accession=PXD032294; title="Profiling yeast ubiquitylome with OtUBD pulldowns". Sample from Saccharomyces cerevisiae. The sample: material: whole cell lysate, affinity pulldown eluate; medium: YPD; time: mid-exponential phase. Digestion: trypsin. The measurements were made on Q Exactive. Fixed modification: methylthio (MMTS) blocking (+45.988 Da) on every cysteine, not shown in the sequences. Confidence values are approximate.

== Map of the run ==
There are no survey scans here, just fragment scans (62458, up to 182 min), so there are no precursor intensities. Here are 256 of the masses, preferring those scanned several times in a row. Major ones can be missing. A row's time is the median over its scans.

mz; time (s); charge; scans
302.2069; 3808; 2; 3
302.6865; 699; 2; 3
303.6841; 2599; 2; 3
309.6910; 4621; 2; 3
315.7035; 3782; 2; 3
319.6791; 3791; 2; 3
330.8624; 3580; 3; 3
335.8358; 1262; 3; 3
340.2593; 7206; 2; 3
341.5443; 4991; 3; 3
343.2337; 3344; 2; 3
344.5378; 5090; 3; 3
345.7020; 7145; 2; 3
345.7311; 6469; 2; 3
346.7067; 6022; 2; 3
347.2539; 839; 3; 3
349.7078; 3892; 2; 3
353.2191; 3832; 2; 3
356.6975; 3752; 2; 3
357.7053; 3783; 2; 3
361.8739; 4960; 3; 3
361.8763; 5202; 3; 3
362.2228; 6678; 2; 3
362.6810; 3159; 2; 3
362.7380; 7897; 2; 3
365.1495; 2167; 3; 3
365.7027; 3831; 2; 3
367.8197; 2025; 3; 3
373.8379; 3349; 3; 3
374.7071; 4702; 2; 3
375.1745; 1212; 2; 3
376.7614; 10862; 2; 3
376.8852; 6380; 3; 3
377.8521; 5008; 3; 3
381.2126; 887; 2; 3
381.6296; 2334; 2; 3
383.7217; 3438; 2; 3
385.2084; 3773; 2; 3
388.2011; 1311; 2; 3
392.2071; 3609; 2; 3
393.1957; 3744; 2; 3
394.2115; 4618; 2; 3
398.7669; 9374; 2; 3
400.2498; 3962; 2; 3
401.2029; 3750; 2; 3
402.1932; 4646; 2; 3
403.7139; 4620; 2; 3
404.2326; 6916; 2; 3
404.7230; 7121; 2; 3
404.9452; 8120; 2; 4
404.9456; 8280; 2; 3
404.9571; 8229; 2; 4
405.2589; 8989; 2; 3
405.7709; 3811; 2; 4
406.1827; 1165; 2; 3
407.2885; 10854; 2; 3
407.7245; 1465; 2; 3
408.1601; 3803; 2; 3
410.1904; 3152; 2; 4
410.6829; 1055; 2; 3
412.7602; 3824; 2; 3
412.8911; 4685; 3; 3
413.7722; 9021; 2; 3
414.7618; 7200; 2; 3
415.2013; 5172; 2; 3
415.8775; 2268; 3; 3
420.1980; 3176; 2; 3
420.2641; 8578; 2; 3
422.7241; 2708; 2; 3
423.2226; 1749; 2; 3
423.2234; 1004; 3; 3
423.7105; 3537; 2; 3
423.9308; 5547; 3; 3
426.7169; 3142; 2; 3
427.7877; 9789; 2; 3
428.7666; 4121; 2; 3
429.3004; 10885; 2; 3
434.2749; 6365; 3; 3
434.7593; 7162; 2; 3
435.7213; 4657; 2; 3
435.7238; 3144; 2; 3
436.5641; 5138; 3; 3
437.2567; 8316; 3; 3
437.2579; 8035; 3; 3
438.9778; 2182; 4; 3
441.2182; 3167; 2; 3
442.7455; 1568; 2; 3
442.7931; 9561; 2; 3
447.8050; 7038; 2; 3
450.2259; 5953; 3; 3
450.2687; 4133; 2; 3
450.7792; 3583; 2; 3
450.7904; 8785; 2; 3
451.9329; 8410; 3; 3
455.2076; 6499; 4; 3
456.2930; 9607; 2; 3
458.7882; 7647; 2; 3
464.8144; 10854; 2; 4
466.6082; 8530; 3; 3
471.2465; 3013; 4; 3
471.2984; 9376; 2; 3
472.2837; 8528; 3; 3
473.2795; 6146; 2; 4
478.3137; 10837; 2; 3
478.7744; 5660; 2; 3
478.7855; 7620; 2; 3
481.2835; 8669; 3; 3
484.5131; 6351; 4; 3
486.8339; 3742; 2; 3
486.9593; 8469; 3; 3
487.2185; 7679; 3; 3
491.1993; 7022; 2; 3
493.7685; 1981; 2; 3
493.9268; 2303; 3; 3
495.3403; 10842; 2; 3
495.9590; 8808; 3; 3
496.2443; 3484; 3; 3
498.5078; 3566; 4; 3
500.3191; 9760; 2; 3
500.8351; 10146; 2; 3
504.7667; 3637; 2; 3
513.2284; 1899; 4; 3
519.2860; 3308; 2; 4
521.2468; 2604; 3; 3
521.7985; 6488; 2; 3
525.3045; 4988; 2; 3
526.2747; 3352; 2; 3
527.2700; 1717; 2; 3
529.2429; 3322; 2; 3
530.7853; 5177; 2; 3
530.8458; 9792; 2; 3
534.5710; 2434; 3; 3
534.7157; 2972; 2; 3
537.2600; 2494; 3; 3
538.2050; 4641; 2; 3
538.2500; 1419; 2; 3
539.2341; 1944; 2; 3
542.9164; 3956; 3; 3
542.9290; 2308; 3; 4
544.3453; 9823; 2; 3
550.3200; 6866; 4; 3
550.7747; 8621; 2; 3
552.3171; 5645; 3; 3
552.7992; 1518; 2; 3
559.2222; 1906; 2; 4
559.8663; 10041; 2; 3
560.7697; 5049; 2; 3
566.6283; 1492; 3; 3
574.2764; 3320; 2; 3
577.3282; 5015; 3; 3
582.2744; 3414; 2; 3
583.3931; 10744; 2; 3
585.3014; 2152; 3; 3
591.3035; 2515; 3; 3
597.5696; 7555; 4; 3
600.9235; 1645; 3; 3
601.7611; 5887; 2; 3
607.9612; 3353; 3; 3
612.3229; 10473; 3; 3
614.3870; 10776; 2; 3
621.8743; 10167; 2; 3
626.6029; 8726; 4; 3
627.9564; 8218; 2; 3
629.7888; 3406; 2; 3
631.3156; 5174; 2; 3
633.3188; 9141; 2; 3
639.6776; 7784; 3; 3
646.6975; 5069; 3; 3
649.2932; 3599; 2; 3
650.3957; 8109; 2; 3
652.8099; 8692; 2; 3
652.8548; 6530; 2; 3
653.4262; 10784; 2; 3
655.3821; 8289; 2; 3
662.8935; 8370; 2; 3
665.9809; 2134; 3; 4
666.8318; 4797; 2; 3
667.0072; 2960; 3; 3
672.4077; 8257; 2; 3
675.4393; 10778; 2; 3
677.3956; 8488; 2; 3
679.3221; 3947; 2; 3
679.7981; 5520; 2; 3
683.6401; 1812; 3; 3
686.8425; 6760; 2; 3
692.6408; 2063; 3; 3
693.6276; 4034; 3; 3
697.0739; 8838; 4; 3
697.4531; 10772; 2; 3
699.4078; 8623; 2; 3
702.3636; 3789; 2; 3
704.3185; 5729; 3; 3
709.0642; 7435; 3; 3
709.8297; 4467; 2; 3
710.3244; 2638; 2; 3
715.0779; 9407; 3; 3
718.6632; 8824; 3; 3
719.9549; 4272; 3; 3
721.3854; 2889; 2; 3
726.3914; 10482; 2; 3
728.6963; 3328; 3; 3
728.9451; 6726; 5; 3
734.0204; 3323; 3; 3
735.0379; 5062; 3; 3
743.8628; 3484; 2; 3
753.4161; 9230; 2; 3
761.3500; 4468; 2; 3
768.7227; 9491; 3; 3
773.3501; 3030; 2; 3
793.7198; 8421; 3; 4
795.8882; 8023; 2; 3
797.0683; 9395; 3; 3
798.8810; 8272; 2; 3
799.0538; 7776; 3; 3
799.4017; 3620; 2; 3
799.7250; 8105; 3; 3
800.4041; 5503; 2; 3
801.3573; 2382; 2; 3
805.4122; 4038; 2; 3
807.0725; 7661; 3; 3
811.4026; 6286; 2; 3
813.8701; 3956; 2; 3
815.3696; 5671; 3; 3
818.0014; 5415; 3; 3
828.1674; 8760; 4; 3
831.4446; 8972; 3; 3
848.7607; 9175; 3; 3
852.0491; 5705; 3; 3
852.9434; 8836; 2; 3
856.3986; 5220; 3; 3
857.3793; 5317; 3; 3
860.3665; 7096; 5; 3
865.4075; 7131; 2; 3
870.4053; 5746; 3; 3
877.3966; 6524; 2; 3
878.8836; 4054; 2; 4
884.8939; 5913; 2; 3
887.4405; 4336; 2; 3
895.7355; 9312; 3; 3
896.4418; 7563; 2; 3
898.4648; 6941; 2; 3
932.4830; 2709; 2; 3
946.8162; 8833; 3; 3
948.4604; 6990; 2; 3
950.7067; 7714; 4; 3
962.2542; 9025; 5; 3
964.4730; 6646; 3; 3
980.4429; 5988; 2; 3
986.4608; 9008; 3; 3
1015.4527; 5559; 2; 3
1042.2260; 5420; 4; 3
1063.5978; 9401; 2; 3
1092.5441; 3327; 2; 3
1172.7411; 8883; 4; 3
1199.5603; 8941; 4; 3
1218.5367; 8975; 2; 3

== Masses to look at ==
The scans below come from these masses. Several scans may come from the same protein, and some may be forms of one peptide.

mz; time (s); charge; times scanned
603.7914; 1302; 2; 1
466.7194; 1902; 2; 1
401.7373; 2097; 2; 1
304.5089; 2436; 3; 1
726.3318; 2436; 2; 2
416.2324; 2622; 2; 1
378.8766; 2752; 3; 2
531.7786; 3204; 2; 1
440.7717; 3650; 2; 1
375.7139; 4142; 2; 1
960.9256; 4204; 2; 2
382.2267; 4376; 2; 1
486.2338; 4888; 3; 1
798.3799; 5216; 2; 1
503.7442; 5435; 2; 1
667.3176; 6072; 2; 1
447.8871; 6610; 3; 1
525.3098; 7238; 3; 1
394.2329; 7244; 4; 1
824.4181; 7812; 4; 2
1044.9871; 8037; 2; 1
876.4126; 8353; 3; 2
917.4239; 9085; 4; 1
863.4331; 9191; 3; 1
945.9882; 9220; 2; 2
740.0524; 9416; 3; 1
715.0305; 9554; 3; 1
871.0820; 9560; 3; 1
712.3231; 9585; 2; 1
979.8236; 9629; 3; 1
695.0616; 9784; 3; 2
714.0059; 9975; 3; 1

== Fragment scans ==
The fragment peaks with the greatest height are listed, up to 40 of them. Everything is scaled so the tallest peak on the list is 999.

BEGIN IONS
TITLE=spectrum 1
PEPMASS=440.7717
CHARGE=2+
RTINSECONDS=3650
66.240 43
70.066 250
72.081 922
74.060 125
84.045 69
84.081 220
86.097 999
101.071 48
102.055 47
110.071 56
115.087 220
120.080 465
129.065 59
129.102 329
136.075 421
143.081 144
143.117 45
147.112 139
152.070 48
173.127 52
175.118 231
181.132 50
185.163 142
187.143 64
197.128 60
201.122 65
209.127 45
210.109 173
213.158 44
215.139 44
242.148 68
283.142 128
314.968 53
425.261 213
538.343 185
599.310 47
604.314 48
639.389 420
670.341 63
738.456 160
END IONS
Peptide call: AAVTLHLR (prob. 0.99)
From: Saccharopine dehydrogenase [NAD(+), L-lysine-forming] (LYS1, P38998)
Assigned peaks: imm. V at 72.08; imm. T at 74.06; imm. L/I at 86.10; imm. H at 110.07; a2 at 115.09; b2 at 143.08; internal VT-CO at 173.13; y1 at 175.12; internal TL-CO at 187.14; internal TL-H2O at 197.13; internal VT at 201.12; internal TL at 215.14; b3 at 242.15; y3 at 425.26; y4 at 538.34; y5 at 639.39; y6 at 738.46

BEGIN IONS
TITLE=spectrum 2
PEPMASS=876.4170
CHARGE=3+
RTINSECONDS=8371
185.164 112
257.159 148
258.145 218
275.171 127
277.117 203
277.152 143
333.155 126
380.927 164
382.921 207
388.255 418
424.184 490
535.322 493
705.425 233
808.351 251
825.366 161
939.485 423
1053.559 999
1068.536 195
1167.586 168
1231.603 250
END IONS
Peptide call: FANESLYSNEQLYESM[Oxidation]GLFLQK (prob. 0.90)
From: Squalene synthase ERG9 (ERG9, P29704)
Assigned peaks: y2-H2O at 257.16; y2-NH3 at 258.15; y2 at 275.17; internal LY at 277.15; b3 at 333.16; y3 at 388.26; y4 at 535.32; y6 at 705.43; b7-NH3 at 808.35; y8 at 939.49; y9 at 1068.54; y10 at 1231.60

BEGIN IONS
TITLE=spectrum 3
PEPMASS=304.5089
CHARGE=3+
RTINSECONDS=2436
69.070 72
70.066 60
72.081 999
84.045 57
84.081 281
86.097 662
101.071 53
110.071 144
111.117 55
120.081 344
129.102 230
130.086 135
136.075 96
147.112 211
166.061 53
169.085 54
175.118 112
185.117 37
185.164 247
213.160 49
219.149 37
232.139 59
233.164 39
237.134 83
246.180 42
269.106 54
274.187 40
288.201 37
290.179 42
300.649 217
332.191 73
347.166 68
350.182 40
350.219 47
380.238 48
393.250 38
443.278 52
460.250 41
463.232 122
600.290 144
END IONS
Peptide call: VLVHMGQK (prob. 0.99)
From: Ribosome assembly protein SQT1 (SQT1, P35184)
Assigned peaks: imm. V at 72.08; imm. Q-NH3 at 84.05; imm. K-NH3 at 84.08; imm. L/I at 86.10; imm. Q at 101.07; imm. H at 110.07; y1-H2O at 129.10; y1-NH3 at 130.09; y1 at 147.11; a2 at 185.16; b2 at 213.16; internal VH at 237.13; internal HM at 269.11; y5^2+ at 300.65; y3 at 332.19; y6^2+ at 350.18; internal LVH at 350.22; y4 at 463.23; y5 at 600.29

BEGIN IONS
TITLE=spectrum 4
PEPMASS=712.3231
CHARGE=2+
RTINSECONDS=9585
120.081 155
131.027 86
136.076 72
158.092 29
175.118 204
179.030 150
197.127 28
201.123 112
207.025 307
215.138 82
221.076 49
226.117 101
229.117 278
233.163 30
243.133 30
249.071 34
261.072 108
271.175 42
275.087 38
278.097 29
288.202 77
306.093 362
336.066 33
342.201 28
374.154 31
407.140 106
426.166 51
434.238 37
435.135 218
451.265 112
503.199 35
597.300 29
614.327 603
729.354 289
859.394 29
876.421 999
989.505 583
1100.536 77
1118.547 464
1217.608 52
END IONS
Peptide call: GCVEIFDYYLR (prob. 0.99)
From: Squalene synthase ERG9 (ERG9, P29704)
Assigned peaks: imm. F at 120.08; imm. Y at 136.08; y1-NH3 at 158.09; y1 at 175.12; a2 at 179.03; internal VE-CO at 201.12; b2 at 207.03; internal EI-CO at 215.14; internal CV-CO at 221.08; internal VE at 229.12; internal EI at 243.13; internal CV at 249.07; y2-NH3 at 271.18; a3 at 278.10; y2 at 288.20; b3 at 306.09; internal VEI at 342.20; a4 at 407.14; internal FDY at 426.17; y3-NH3 at 434.24; b4 at 435.14; y3 at 451.27; y4-NH3 at 597.30; y4 at 614.33; y5 at 729.35; y6-NH3 at 859.39; y6 at 876.42; y7 at 989.51; y8-H2O at 1100.54; y8 at 1118.55; y9 at 1217.61

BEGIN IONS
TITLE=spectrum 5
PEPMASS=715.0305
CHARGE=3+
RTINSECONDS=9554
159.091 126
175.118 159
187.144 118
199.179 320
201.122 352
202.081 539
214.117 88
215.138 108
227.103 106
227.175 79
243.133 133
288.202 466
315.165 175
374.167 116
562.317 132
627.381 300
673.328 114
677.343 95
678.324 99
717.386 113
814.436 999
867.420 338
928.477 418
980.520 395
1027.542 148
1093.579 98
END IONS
Peptide call: SNLEPEFWLVNPSLNDLR (prob. 0.90)
From: GTPase-activating protein GYP7 (GYP7, P48365)
Assigned peaks: imm. W at 159.09; y1 at 175.12; internal SL at 201.12; b2 at 202.08; internal VN at 214.12; internal LE-CO at 215.14; internal EP at 227.10; internal LE at 243.13; y2 at 288.20; b3 at 315.17; internal PEF at 374.17; internal PEFWL at 673.33; y6 at 717.39; y7 at 814.44; y8 at 928.48; y9 at 1027.54

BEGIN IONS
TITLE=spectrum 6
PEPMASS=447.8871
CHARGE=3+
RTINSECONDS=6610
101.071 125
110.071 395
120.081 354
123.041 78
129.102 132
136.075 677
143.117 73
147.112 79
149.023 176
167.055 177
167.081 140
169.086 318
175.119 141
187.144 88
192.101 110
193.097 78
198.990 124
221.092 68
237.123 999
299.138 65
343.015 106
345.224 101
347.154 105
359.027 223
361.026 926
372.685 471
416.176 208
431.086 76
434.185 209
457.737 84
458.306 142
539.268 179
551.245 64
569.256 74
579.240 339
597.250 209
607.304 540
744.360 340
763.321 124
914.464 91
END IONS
Peptide call: TYYGIHCLAVR (prob. 0.99)
From: 26S proteasome regulatory subunit RPN7 (RPN7, Q06103)
Assigned peaks: imm. H at 110.07; imm. Y at 136.08; y1 at 175.12; internal YG-CO at 193.10; internal YG at 221.09; a2 at 237.12; y3 at 345.22; y6^2+ at 372.69; y8^2+ at 457.74; y4 at 458.31; y9^2+ at 539.27; y5 at 607.30; y6 at 744.36; y8 at 914.46

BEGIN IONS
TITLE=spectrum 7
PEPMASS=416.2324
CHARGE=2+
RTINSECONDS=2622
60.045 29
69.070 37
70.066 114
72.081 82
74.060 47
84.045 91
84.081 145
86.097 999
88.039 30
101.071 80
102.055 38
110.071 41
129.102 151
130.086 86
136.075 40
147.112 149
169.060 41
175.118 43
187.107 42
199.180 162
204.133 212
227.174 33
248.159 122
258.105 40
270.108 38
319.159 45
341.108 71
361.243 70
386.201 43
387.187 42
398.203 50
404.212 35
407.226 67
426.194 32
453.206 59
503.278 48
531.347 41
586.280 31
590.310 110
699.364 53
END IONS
Peptide call: QGDGLLTK (prob. 0.99)
From: 26S proteasome regulatory subunit RPN7 (RPN7, Q06103)
Assigned peaks: imm. T at 74.06; imm. Q-NH3 at 84.05; imm. K-NH3 at 84.08; imm. L/I at 86.10; imm. D at 88.04; a1 at 101.07; y1-H2O at 129.10; y1-NH3 at 130.09; y1 at 147.11; b2-NH3 at 169.06; internal LL-CO at 199.18; internal LL at 227.17; y2 at 248.16; b4-NH3 at 341.11; y3 at 361.24; parent-H2O^2+ at 407.23; b5-H2O at 453.21; y5 at 531.35

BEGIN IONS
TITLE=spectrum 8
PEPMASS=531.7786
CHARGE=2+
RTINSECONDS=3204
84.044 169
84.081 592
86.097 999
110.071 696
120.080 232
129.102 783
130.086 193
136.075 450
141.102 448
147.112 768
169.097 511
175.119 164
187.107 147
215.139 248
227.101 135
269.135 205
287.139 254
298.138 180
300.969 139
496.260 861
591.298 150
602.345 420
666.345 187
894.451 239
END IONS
Peptide call: APEVM[Oxidation]LTSAK (prob. 0.99)
From: Mitogen-activated protein kinase FUS3 (FUS3, P16892)
Assigned peaks: imm. E-H2O at 84.04; imm. K-NH3 at 84.08; imm. L/I at 86.10; y1-H2O at 129.10; y1-NH3 at 130.09; a2 at 141.10; y1 at 147.11; b2 at 169.10; internal LT at 215.14; internal PE at 227.10; b3 at 298.14; y9^2+ at 496.26; y6-CH4SO at 602.35; y6 at 666.35; y8 at 894.45

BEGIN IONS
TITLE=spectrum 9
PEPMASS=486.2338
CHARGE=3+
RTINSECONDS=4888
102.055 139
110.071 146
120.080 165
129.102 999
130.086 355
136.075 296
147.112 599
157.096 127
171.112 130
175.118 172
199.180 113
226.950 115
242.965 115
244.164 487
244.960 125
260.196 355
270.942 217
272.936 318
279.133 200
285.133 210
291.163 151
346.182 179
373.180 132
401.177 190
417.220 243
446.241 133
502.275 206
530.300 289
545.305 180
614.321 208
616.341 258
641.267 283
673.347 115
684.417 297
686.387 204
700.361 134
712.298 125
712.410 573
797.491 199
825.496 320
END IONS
Peptide call: HFGPSDAEAVMAPK (prob. 0.99)
From: Protein MRH1 (MRH1, Q12117)
Assigned peaks: imm. E at 102.06; imm. H at 110.07; imm. F at 120.08; y1-H2O at 129.10; y1-NH3 at 130.09; y1 at 147.11; y2 at 244.16; b2 at 285.13; y4 at 446.24; y5 at 545.31; y6 at 616.34; b6 at 641.27; b7 at 712.30

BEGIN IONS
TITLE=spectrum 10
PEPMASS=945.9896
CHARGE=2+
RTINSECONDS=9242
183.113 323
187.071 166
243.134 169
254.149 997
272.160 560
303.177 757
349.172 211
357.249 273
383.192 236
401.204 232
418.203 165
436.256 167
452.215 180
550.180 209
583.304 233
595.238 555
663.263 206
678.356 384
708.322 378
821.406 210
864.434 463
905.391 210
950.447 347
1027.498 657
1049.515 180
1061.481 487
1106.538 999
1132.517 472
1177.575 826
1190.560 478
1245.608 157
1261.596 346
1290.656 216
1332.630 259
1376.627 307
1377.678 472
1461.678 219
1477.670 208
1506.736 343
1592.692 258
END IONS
Peptide call: no reliable match

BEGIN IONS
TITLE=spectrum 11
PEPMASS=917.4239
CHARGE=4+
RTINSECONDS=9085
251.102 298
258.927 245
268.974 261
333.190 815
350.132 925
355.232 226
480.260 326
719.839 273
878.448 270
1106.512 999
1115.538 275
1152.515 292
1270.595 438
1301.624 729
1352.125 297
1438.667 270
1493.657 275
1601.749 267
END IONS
Peptide call: DAYSGGSVNLYHVTEDGWIYHGNHDVGELFWK via the M+1 peak (prob. 0.55)
From: Proteasome subunit beta type-5 (PRE2, P30656), if the peptide is right
Assigned peaks: internal YS at 251.10; y2 at 333.19; b3 at 350.13; y3 at 480.26; y12^2+ at 719.84; y11 at 1301.62; y12 at 1438.67; y13 at 1601.75

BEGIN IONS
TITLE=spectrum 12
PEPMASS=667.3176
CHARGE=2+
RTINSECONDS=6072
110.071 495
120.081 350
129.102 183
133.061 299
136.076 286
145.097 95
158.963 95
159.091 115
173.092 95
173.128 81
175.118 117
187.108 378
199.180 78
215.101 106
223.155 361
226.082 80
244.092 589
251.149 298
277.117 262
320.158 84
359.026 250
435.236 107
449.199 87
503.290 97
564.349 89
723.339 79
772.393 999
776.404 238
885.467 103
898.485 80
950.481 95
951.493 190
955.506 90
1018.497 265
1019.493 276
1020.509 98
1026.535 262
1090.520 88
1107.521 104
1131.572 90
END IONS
Peptide call: DQAGWQNVLM[Oxidation]R (prob. 0.99)
From: Saccharopine dehydrogenase [NAD(+), L-lysine-forming] (LYS1, P38998)
Assigned peaks: imm. W at 159.09; y1 at 175.12; b2-H2O at 226.08; b2 at 244.09; y3 at 435.24; y6 at 776.40; y7-CH4SO at 898.49; y8-CH4SO at 955.51

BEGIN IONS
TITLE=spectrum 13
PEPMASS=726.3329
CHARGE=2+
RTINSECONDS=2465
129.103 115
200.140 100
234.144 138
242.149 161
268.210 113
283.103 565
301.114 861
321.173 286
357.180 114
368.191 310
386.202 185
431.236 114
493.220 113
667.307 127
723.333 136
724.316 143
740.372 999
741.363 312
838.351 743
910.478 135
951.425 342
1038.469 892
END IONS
Peptide call: EGNISINSGSGN[Deamidated]SSK (prob. 0.85); else EGNISIN[Deamidated]SGSGNSSK (prob. 0.10)
From: Ras-related protein SEC4 (SEC4, P07560)
Assigned peaks (best match): y1-H2O at 129.10; y2 at 234.14; b3-H2O at 283.10; b3 at 301.11; y3 at 321.17; y5 at 493.22; y8 at 724.32; y9 at 838.35; y10 at 951.43; y11 at 1038.47

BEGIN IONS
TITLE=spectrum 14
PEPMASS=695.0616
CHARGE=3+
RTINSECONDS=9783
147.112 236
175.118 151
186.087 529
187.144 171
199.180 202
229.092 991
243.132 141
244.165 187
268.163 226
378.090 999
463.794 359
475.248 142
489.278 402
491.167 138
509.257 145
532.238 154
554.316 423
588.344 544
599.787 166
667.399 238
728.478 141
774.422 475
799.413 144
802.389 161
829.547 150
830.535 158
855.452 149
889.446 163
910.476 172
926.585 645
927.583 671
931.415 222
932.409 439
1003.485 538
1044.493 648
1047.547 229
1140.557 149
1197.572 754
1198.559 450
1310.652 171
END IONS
Peptide call: YGIETHTEILPTLLEIIK (prob. 0.90)
From: Importin beta-like protein KAP120 (KAP120, Q02932)
Assigned peaks: y1 at 147.11; y3^2+ at 187.14; y8^2+ at 463.79; internal PTLLE at 554.32; internal PTLLEI at 667.40; y6 at 728.48; b7 at 802.39; y7 at 829.55; y8 at 926.59; y8 iso1 at 927.58; b8 at 931.42; b9 at 1044.49

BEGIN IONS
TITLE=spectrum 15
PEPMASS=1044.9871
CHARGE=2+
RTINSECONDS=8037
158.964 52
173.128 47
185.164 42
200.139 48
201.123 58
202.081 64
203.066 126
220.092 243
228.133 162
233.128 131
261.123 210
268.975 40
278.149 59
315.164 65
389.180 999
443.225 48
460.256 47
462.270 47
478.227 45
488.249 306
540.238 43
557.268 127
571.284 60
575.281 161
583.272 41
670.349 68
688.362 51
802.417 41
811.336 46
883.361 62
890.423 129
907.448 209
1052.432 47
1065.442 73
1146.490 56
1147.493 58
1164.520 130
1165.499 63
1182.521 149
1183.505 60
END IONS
Peptide call: not identified

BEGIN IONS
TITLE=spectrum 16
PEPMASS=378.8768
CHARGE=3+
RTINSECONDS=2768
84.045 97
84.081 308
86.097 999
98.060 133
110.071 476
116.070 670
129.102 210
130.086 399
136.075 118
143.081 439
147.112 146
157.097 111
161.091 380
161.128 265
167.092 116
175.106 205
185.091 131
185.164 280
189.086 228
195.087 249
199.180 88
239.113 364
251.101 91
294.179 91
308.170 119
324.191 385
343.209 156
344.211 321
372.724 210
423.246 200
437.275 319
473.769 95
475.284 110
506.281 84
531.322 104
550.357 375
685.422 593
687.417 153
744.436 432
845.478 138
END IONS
Peptide call: none found

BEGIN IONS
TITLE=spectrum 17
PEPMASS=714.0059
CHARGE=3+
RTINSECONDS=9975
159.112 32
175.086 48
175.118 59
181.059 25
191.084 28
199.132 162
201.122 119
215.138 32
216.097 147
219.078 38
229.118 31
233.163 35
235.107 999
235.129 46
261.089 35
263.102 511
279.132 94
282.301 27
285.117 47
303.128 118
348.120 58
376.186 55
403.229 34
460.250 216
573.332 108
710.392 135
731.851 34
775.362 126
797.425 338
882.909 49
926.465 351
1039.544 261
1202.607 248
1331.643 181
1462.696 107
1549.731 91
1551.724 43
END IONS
Peptide call: DFISQSMEYLESHLGVER (prob. 0.99)
From: Importin beta-like protein KAP120 (KAP120, Q02932)
Assigned peaks: y1 at 175.12; internal SM-CO at 191.08; internal IS at 201.12; internal SQ at 216.10; internal SM at 219.08; internal VE at 229.12; a2 at 235.11; internal ME at 261.09; b2 at 263.10; internal SQS-H2O at 285.12; internal SQS at 303.13; internal SME at 348.12; b3 at 376.19; y3 at 403.23; y4 at 460.25; y5 at 573.33; y6 at 710.39; y12^2+ at 731.85; y13^2+ at 775.36; y7 at 797.43; y15^2+ at 882.91; y8 at 926.47; y9 at 1039.54; y10 at 1202.61; y11 at 1331.64; y12 at 1462.70; y13 at 1549.73

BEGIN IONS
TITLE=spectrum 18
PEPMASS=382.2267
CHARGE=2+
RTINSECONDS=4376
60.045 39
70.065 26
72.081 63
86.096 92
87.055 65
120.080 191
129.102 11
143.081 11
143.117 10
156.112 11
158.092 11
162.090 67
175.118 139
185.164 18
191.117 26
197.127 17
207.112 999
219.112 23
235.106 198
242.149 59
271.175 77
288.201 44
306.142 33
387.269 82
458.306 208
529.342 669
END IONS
Peptide call: SFAAVIR (prob. 0.99)
From: Squalene synthase ERG9 (ERG9, P29704)
Assigned peaks: a1 at 60.05; imm. V at 72.08; imm. L/I at 86.10; imm. F at 120.08; internal AA at 143.08; y1-NH3 at 158.09; y1 at 175.12; internal FA-CO at 191.12; a2 at 207.11; internal FA at 219.11; b2 at 235.11; internal AAV at 242.15; y2-NH3 at 271.18; y2 at 288.20; b3 at 306.14; y3 at 387.27; y4 at 458.31; y5 at 529.34

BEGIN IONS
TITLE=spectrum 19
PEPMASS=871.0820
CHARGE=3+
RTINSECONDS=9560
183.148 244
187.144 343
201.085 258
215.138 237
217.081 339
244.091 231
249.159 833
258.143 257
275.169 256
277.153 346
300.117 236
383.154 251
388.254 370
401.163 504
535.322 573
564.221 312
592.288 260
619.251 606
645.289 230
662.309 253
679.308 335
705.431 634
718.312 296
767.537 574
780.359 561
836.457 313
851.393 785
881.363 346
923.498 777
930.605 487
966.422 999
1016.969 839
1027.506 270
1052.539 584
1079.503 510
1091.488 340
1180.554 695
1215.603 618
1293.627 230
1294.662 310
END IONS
Compared with scan 2, this peptide measures about 16.01 Da lighter. Shared peaks include that scan's y2, y3, y4 and y6. Moved by the same mass: scan 2's y8 to 923.50, y9 to 1052.54, y10 to 1215.60.
Peptide call: FANESLYSNEQLYESMGLFLQK (prob. 0.90)
From: Squalene synthase ERG9 (ERG9, P29704)
Assigned peaks: y2-NH3 at 258.14; y2 at 275.17; y3 at 388.25; y4 at 535.32; b6-NH3 at 645.29; b6 at 662.31; y6 at 705.43; y8 at 923.50; y9 at 1052.54; y10 at 1215.60

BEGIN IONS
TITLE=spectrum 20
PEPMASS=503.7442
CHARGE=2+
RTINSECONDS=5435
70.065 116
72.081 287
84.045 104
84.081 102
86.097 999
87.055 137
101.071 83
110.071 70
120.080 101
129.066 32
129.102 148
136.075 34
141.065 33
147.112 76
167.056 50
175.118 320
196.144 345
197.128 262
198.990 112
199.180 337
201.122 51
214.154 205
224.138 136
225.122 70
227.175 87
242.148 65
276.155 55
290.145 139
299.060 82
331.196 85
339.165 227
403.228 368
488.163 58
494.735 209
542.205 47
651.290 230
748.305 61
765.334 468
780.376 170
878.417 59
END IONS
Peptide call: QLNCVIDR (prob. 0.99)
From: 26S proteasome regulatory subunit RPN7 (RPN7, Q06103)
Assigned peaks: imm. V at 72.08; imm. Q-NH3 at 84.05; imm. L/I at 86.10; imm. N at 87.06; a1 at 101.07; y1 at 175.12; a2 at 214.15; b2-H2O at 224.14; b2-NH3 at 225.12; b2 at 242.15; y2 at 290.15; b3-NH3 at 339.17; y3 at 403.23; b4-NH3 at 488.16; parent-H2O^2+ at 494.74; y5 at 651.29; y6-NH3 at 748.31; y6 at 765.33; y7 at 878.42

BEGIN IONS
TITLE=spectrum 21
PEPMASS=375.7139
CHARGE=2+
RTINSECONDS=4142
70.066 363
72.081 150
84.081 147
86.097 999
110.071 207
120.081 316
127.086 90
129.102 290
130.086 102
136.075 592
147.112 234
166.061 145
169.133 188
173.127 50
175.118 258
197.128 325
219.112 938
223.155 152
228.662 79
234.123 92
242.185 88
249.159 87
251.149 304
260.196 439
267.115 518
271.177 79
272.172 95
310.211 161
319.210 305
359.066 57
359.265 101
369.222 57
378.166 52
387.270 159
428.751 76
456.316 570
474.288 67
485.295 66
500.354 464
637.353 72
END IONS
Peptide call: no confident match

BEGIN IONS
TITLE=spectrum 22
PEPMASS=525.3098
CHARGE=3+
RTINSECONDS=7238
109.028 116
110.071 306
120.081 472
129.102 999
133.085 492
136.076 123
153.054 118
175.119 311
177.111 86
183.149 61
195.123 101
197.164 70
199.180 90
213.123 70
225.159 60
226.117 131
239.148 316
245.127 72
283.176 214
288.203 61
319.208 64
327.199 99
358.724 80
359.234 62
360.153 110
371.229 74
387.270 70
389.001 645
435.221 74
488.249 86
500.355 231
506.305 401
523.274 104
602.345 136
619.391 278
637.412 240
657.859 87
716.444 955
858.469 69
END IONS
Peptide call: KIEPFDKPLFALR (prob. 0.99)
From: Mitogen-activated protein kinase FUS3 (FUS3, P16892)
Assigned peaks: imm. F at 120.08; y1 at 175.12; b3-H2O^2+ at 177.11; b2-NH3 at 225.16; y2 at 288.20; y6^2+ at 358.72; y3 at 359.23; internal PFD at 360.15; b3 at 371.23; internal PFDK at 488.25; y4 at 506.31; y10^2+ at 602.35; y5 at 619.39; y11-H2O^2+ at 657.86; y6 at 716.44; b7 at 858.47

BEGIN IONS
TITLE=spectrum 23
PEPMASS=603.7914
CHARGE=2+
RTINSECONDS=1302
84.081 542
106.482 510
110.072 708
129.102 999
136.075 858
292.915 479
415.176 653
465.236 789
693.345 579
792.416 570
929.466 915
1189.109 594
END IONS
Peptide call: YNHVQ[Deamidated]TSTQK (prob. 0.40); else YNHVQTSTQ[Deamidated]K (prob. 0.40)
From: Protein MRH1 (MRH1, Q12117) (or a close relative), if the peptide is right
Assigned peaks (best match): imm. K-NH3 at 84.08; imm. H at 110.07; y1-H2O at 129.10; imm. Y at 136.08; b3 at 415.18; y8^2+ at 465.24; y6 at 693.35; y7 at 792.42; y8 at 929.47

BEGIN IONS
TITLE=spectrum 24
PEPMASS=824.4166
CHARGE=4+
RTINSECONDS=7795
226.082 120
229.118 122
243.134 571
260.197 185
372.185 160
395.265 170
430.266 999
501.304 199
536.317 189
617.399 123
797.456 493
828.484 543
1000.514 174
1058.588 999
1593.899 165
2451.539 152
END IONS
Peptide call: IEQFM[Oxidation]EEMYQDKLPPNVKPNETPIFLK (prob. 0.30); else IEQFMEEM[Oxidation]YQDKLPPNVKPNETPIFLK (prob. 0.30)
From: Squalene synthase ERG9 (ERG9, P29704), if the peptide is right
Assigned peaks (best match): b2 at 243.13; y2 at 260.20; internal QDK at 372.19; internal PPNVK at 536.32; y5 at 617.40; y14^2+ at 797.46; y9 at 1058.59; y14 at 1593.90

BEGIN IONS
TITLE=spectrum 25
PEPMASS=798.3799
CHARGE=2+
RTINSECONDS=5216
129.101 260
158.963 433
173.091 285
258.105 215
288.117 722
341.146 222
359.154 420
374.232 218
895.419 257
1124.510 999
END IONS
Peptide call: TADALTQYDNELNK (prob. 0.90)
From: Maintenance of telomere capping protein 4 (MTC4, P38335)
Assigned peaks: y1-H2O at 129.10; b2 at 173.09; b3 at 288.12; b4-H2O at 341.15; b4 at 359.15; y7 at 895.42; y9 at 1124.51

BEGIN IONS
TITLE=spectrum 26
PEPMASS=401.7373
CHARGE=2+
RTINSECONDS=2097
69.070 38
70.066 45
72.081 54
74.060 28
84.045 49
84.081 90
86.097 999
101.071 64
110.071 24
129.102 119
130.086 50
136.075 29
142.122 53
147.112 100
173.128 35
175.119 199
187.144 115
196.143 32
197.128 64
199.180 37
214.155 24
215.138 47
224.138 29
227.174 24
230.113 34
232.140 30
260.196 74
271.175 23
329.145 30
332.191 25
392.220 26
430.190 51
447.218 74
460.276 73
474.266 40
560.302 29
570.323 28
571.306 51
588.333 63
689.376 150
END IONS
Peptide call: ITQAEIK (prob. 0.99)
From: Ribosome assembly protein SQT1 (SQT1, P35184)
Assigned peaks: imm. T at 74.06; imm. E-H2O at 84.05; imm. K-NH3 at 84.08; imm. L/I at 86.10; imm. Q at 101.07; y1-H2O at 129.10; y1-NH3 at 130.09; y1 at 147.11; a2 at 187.14; b2-H2O at 197.13; b2 at 215.14; internal TQ at 230.11; y2 at 260.20; internal QAE at 329.15; internal TQAE at 430.19; y4 at 460.28; y5-H2O at 570.32; y5-NH3 at 571.31; y5 at 588.33; y6 at 689.38

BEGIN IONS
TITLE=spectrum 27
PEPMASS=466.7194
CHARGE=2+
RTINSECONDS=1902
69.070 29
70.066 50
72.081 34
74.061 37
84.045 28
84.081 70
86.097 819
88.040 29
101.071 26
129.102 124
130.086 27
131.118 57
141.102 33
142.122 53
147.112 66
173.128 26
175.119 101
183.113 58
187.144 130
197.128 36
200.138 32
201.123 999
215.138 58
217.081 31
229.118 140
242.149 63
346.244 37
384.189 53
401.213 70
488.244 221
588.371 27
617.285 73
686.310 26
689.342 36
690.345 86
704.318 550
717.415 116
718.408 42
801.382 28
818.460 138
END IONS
Peptide call: DISESPER (prob. 0.99)
From: Threonine--tRNA ligase, cytoplasmic (THS1, P04801)
Assigned peaks: imm. P at 70.07; imm. E-H2O at 84.05; imm. L/I at 86.10; a1 at 88.04; y1 at 175.12; a2 at 201.12; internal SE at 217.08; b2 at 229.12; y3-NH3 at 384.19; y3 at 401.21; y4 at 488.24; y5 at 617.29; y6-H2O at 686.31; y6 at 704.32
Probably mixed in: ITEELAKK, 2+, precursor 466.28. Ions: y1 at 147.11; b2 at 215.14; y3 at 346.24; y5 at 588.37; y6 at 717.42; y7 at 818.46

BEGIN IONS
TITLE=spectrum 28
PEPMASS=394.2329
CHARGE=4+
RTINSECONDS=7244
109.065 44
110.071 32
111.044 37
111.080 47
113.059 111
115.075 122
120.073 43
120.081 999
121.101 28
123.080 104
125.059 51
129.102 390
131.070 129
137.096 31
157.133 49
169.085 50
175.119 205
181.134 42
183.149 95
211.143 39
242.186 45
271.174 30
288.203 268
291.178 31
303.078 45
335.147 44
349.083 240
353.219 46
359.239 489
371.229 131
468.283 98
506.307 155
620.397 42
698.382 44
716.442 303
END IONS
Same neutral mass as scan 22, at another charge and at about the same time. Shared peaks include that scan's b3, y1, y2, y3, y4 and y6.
Peptide call: KIEPFDKPLFALR (prob. 0.99)
From: Mitogen-activated protein kinase FUS3 (FUS3, P16892)
Assigned peaks: imm. F at 120.08; y1 at 175.12; internal PL-CO at 183.15; internal PL at 211.14; b2 at 242.19; y2-NH3 at 271.17; y2 at 288.20; b3-H2O at 353.22; y3 at 359.24; b3 at 371.23; b4 at 468.28; y4 at 506.31; internal PFDKPL at 698.38; y6 at 716.44

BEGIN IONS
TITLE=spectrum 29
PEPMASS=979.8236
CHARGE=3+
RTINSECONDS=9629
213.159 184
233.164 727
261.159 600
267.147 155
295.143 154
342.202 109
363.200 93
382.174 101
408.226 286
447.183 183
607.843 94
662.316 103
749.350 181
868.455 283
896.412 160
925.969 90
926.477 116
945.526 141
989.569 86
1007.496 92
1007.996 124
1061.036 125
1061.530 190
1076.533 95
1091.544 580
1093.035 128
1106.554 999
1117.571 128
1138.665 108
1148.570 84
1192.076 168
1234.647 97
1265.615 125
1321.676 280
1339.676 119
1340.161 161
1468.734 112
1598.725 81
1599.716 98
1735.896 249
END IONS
Peptide call: FIFFSNPAYDGPLFSKPLFSGSSQQR (prob. 0.99)
From: Protein kinase MCK1 (MCK1, P21965)
Assigned peaks: a2 at 233.16; b2 at 261.16; internal FF-CO at 267.15; internal FF at 295.14; internal FSK at 363.20; internal FFS at 382.17; b3 at 408.23; internal PAYD at 447.18; y6 at 662.32; y7 at 749.35; y16^2+ at 868.46; y8 at 896.41; y17^2+ at 925.97; y17^2+ iso1 at 926.48; y18^2+ at 1007.50; y18^2+ iso1 at 1008.00; y20^2+ at 1091.54; y10 at 1106.55; y21^2+ at 1148.57; y22^2+ at 1192.08; y11 at 1234.65; y23^2+ at 1265.62; y12 at 1321.68; y13 at 1468.73; y16 at 1735.90

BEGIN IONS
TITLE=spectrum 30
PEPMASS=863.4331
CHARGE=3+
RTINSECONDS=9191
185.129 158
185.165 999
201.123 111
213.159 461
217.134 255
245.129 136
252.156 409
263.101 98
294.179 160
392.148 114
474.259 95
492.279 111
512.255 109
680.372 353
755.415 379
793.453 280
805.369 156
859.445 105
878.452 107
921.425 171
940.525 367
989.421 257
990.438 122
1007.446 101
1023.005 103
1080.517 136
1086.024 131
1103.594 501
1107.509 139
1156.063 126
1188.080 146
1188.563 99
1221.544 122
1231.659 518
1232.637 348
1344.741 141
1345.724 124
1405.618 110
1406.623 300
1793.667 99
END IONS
Peptide call: VISTQM[Oxidation]LSDDHIQYFIYQTLR via the M+1 peak (prob. 0.85)
From: Mitogen-activated protein kinase FUS3 (FUS3, P16892)
Assigned peaks: a2 at 185.17; internal IS at 201.12; b2 at 213.16; y5 at 680.37; y6 at 793.45; y7 at 940.53; y8 at 1103.59; y19^2+ at 1188.08; y9 at 1231.66; y10 at 1344.74

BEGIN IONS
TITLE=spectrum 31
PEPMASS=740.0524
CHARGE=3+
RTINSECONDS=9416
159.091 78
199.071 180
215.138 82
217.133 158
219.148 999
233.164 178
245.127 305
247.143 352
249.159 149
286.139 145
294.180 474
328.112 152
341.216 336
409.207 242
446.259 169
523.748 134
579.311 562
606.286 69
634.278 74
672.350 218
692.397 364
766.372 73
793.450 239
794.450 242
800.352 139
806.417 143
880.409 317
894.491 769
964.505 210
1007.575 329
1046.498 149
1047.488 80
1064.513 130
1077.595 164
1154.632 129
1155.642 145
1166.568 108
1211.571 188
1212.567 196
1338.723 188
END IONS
Peptide call: FVEDKFNPSFITTIGIDFK (prob. 0.99)
From: Ras-related protein SEC4 (SEC4, P07560)
Assigned peaks: internal IT at 215.14; a2 at 219.15; b2 at 247.14; internal GID at 286.14; y2 at 294.18; y3 at 409.21; b9-H2O^2+ at 523.75; y5 at 579.31; b10^2+ at 606.29; y6 at 692.40; b6 at 766.37; y7 at 793.45; y7 iso1 at 794.45; b7 at 880.41; y8 at 894.49; y9 at 1007.58; b9-H2O at 1046.50; b9-NH3 at 1047.49; b9 at 1064.51; y10 at 1154.63; y10 iso1 at 1155.64; b10 at 1211.57; b10 iso1 at 1212.57; y12 at 1338.72

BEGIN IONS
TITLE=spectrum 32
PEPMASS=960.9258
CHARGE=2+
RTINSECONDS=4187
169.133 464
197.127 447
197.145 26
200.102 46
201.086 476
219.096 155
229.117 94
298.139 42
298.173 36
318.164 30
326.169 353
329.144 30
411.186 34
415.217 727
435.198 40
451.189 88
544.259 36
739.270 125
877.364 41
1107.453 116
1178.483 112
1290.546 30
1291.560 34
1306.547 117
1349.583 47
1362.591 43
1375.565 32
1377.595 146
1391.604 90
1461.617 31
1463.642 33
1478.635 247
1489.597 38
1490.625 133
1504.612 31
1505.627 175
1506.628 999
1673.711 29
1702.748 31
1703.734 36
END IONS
Peptide call: no peptide assigned

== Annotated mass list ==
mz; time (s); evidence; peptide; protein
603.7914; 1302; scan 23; YNHVQ[Deamidated]TSTQK (only a guess); MRH1 (or a close relative), if the peptide is right
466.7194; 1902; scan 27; DISESPER; THS1
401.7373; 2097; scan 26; ITQAEIK; SQT1
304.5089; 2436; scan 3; VLVHMGQK; SQT1
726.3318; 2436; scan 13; EGNISINSGSGN[Deamidated]SSK (site uncertain); SEC4
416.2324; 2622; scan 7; QGDGLLTK; RPN7
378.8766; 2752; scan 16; not assigned; -
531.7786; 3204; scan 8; APEVM[Oxidation]LTSAK; FUS3
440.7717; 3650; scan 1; AAVTLHLR; LYS1
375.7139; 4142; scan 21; not assigned; -
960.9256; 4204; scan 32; not assigned; -
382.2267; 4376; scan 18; SFAAVIR; ERG9
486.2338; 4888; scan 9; HFGPSDAEAVMAPK; MRH1
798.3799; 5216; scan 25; TADALTQYDNELNK; MTC4
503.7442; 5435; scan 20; QLNCVIDR; RPN7
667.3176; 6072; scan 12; DQAGWQNVLM[Oxidation]R; LYS1
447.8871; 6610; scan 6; TYYGIHCLAVR; RPN7
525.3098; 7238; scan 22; KIEPFDKPLFALR; FUS3
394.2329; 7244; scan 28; KIEPFDKPLFALR; FUS3
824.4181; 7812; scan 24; IEQFM[Oxidation]EEMYQDKLPPNVKPNETPIFLK (only a guess); ERG9, if the peptide is right
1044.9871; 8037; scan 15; not assigned; -
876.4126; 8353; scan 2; FANESLYSNEQLYESM[Oxidation]GLFLQK; ERG9
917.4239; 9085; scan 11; DAYSGGSVNLYHVTEDGWIYHGNHDVGELFWK via the M+1 peak (uncertain); PRE2, if the peptide is right
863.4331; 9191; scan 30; VISTQM[Oxidation]LSDDHIQYFIYQTLR via the M+1 peak; FUS3
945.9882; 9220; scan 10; not assigned; -
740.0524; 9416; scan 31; FVEDKFNPSFITTIGIDFK; SEC4
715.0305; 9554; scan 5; SNLEPEFWLVNPSLNDLR; GYP7
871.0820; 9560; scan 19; FANESLYSNEQLYESMGLFLQK; ERG9
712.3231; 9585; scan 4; GCVEIFDYYLR; ERG9
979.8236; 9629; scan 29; FIFFSNPAYDGPLFSKPLFSGSSQQR; MCK1
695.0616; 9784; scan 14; YGIETHTEILPTLLEIIK; KAP120
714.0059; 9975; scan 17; DFISQSMEYLESHLGVER; KAP120

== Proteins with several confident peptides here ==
- Scans 1 and 12: 2 peptides of Saccharopine dehydrogenase [NAD(+), L-lysine-forming] (LYS1, P38998). These scans cover residues 2-9 and 100-110 of its 373 residues.
- Scans 2, 4, 18 and 19: 3 peptides of Squalene synthase ERG9 (ERG9, P29704). These scans cover residues 52-58, 199-220 and 340-350 of its 444 residues. Scan 24 may belong here too.
- Scans 3 and 26: 2 peptides of Ribosome assembly protein SQT1 (SQT1, P35184). These scans cover residues 133-140 and 244-250 of its 431 residues.
- Scans 6, 7 and 20: 3 peptides of 26S proteasome regulatory subunit RPN7 (RPN7, Q06103). These scans cover residues 212-222, 376-383 and 406-413 of its 429 residues.
- Scans 8, 22, 28 and 30: 3 peptides of Mitogen-activated protein kinase FUS3 (FUS3, P16892). These scans cover residues 43-55, 103-123 and 190-199 of its 353 residues.
- Scans 13 and 31: 2 peptides of Ras-related protein SEC4 (SEC4, P07560). These scans cover residues 40-58 and 197-211 of its 215 residues.
- Scans 14 and 17: 2 peptides of Importin beta-like protein KAP120 (KAP120, Q02932). These scans cover residues 720-737 and 986-1003 of its 1032 residues.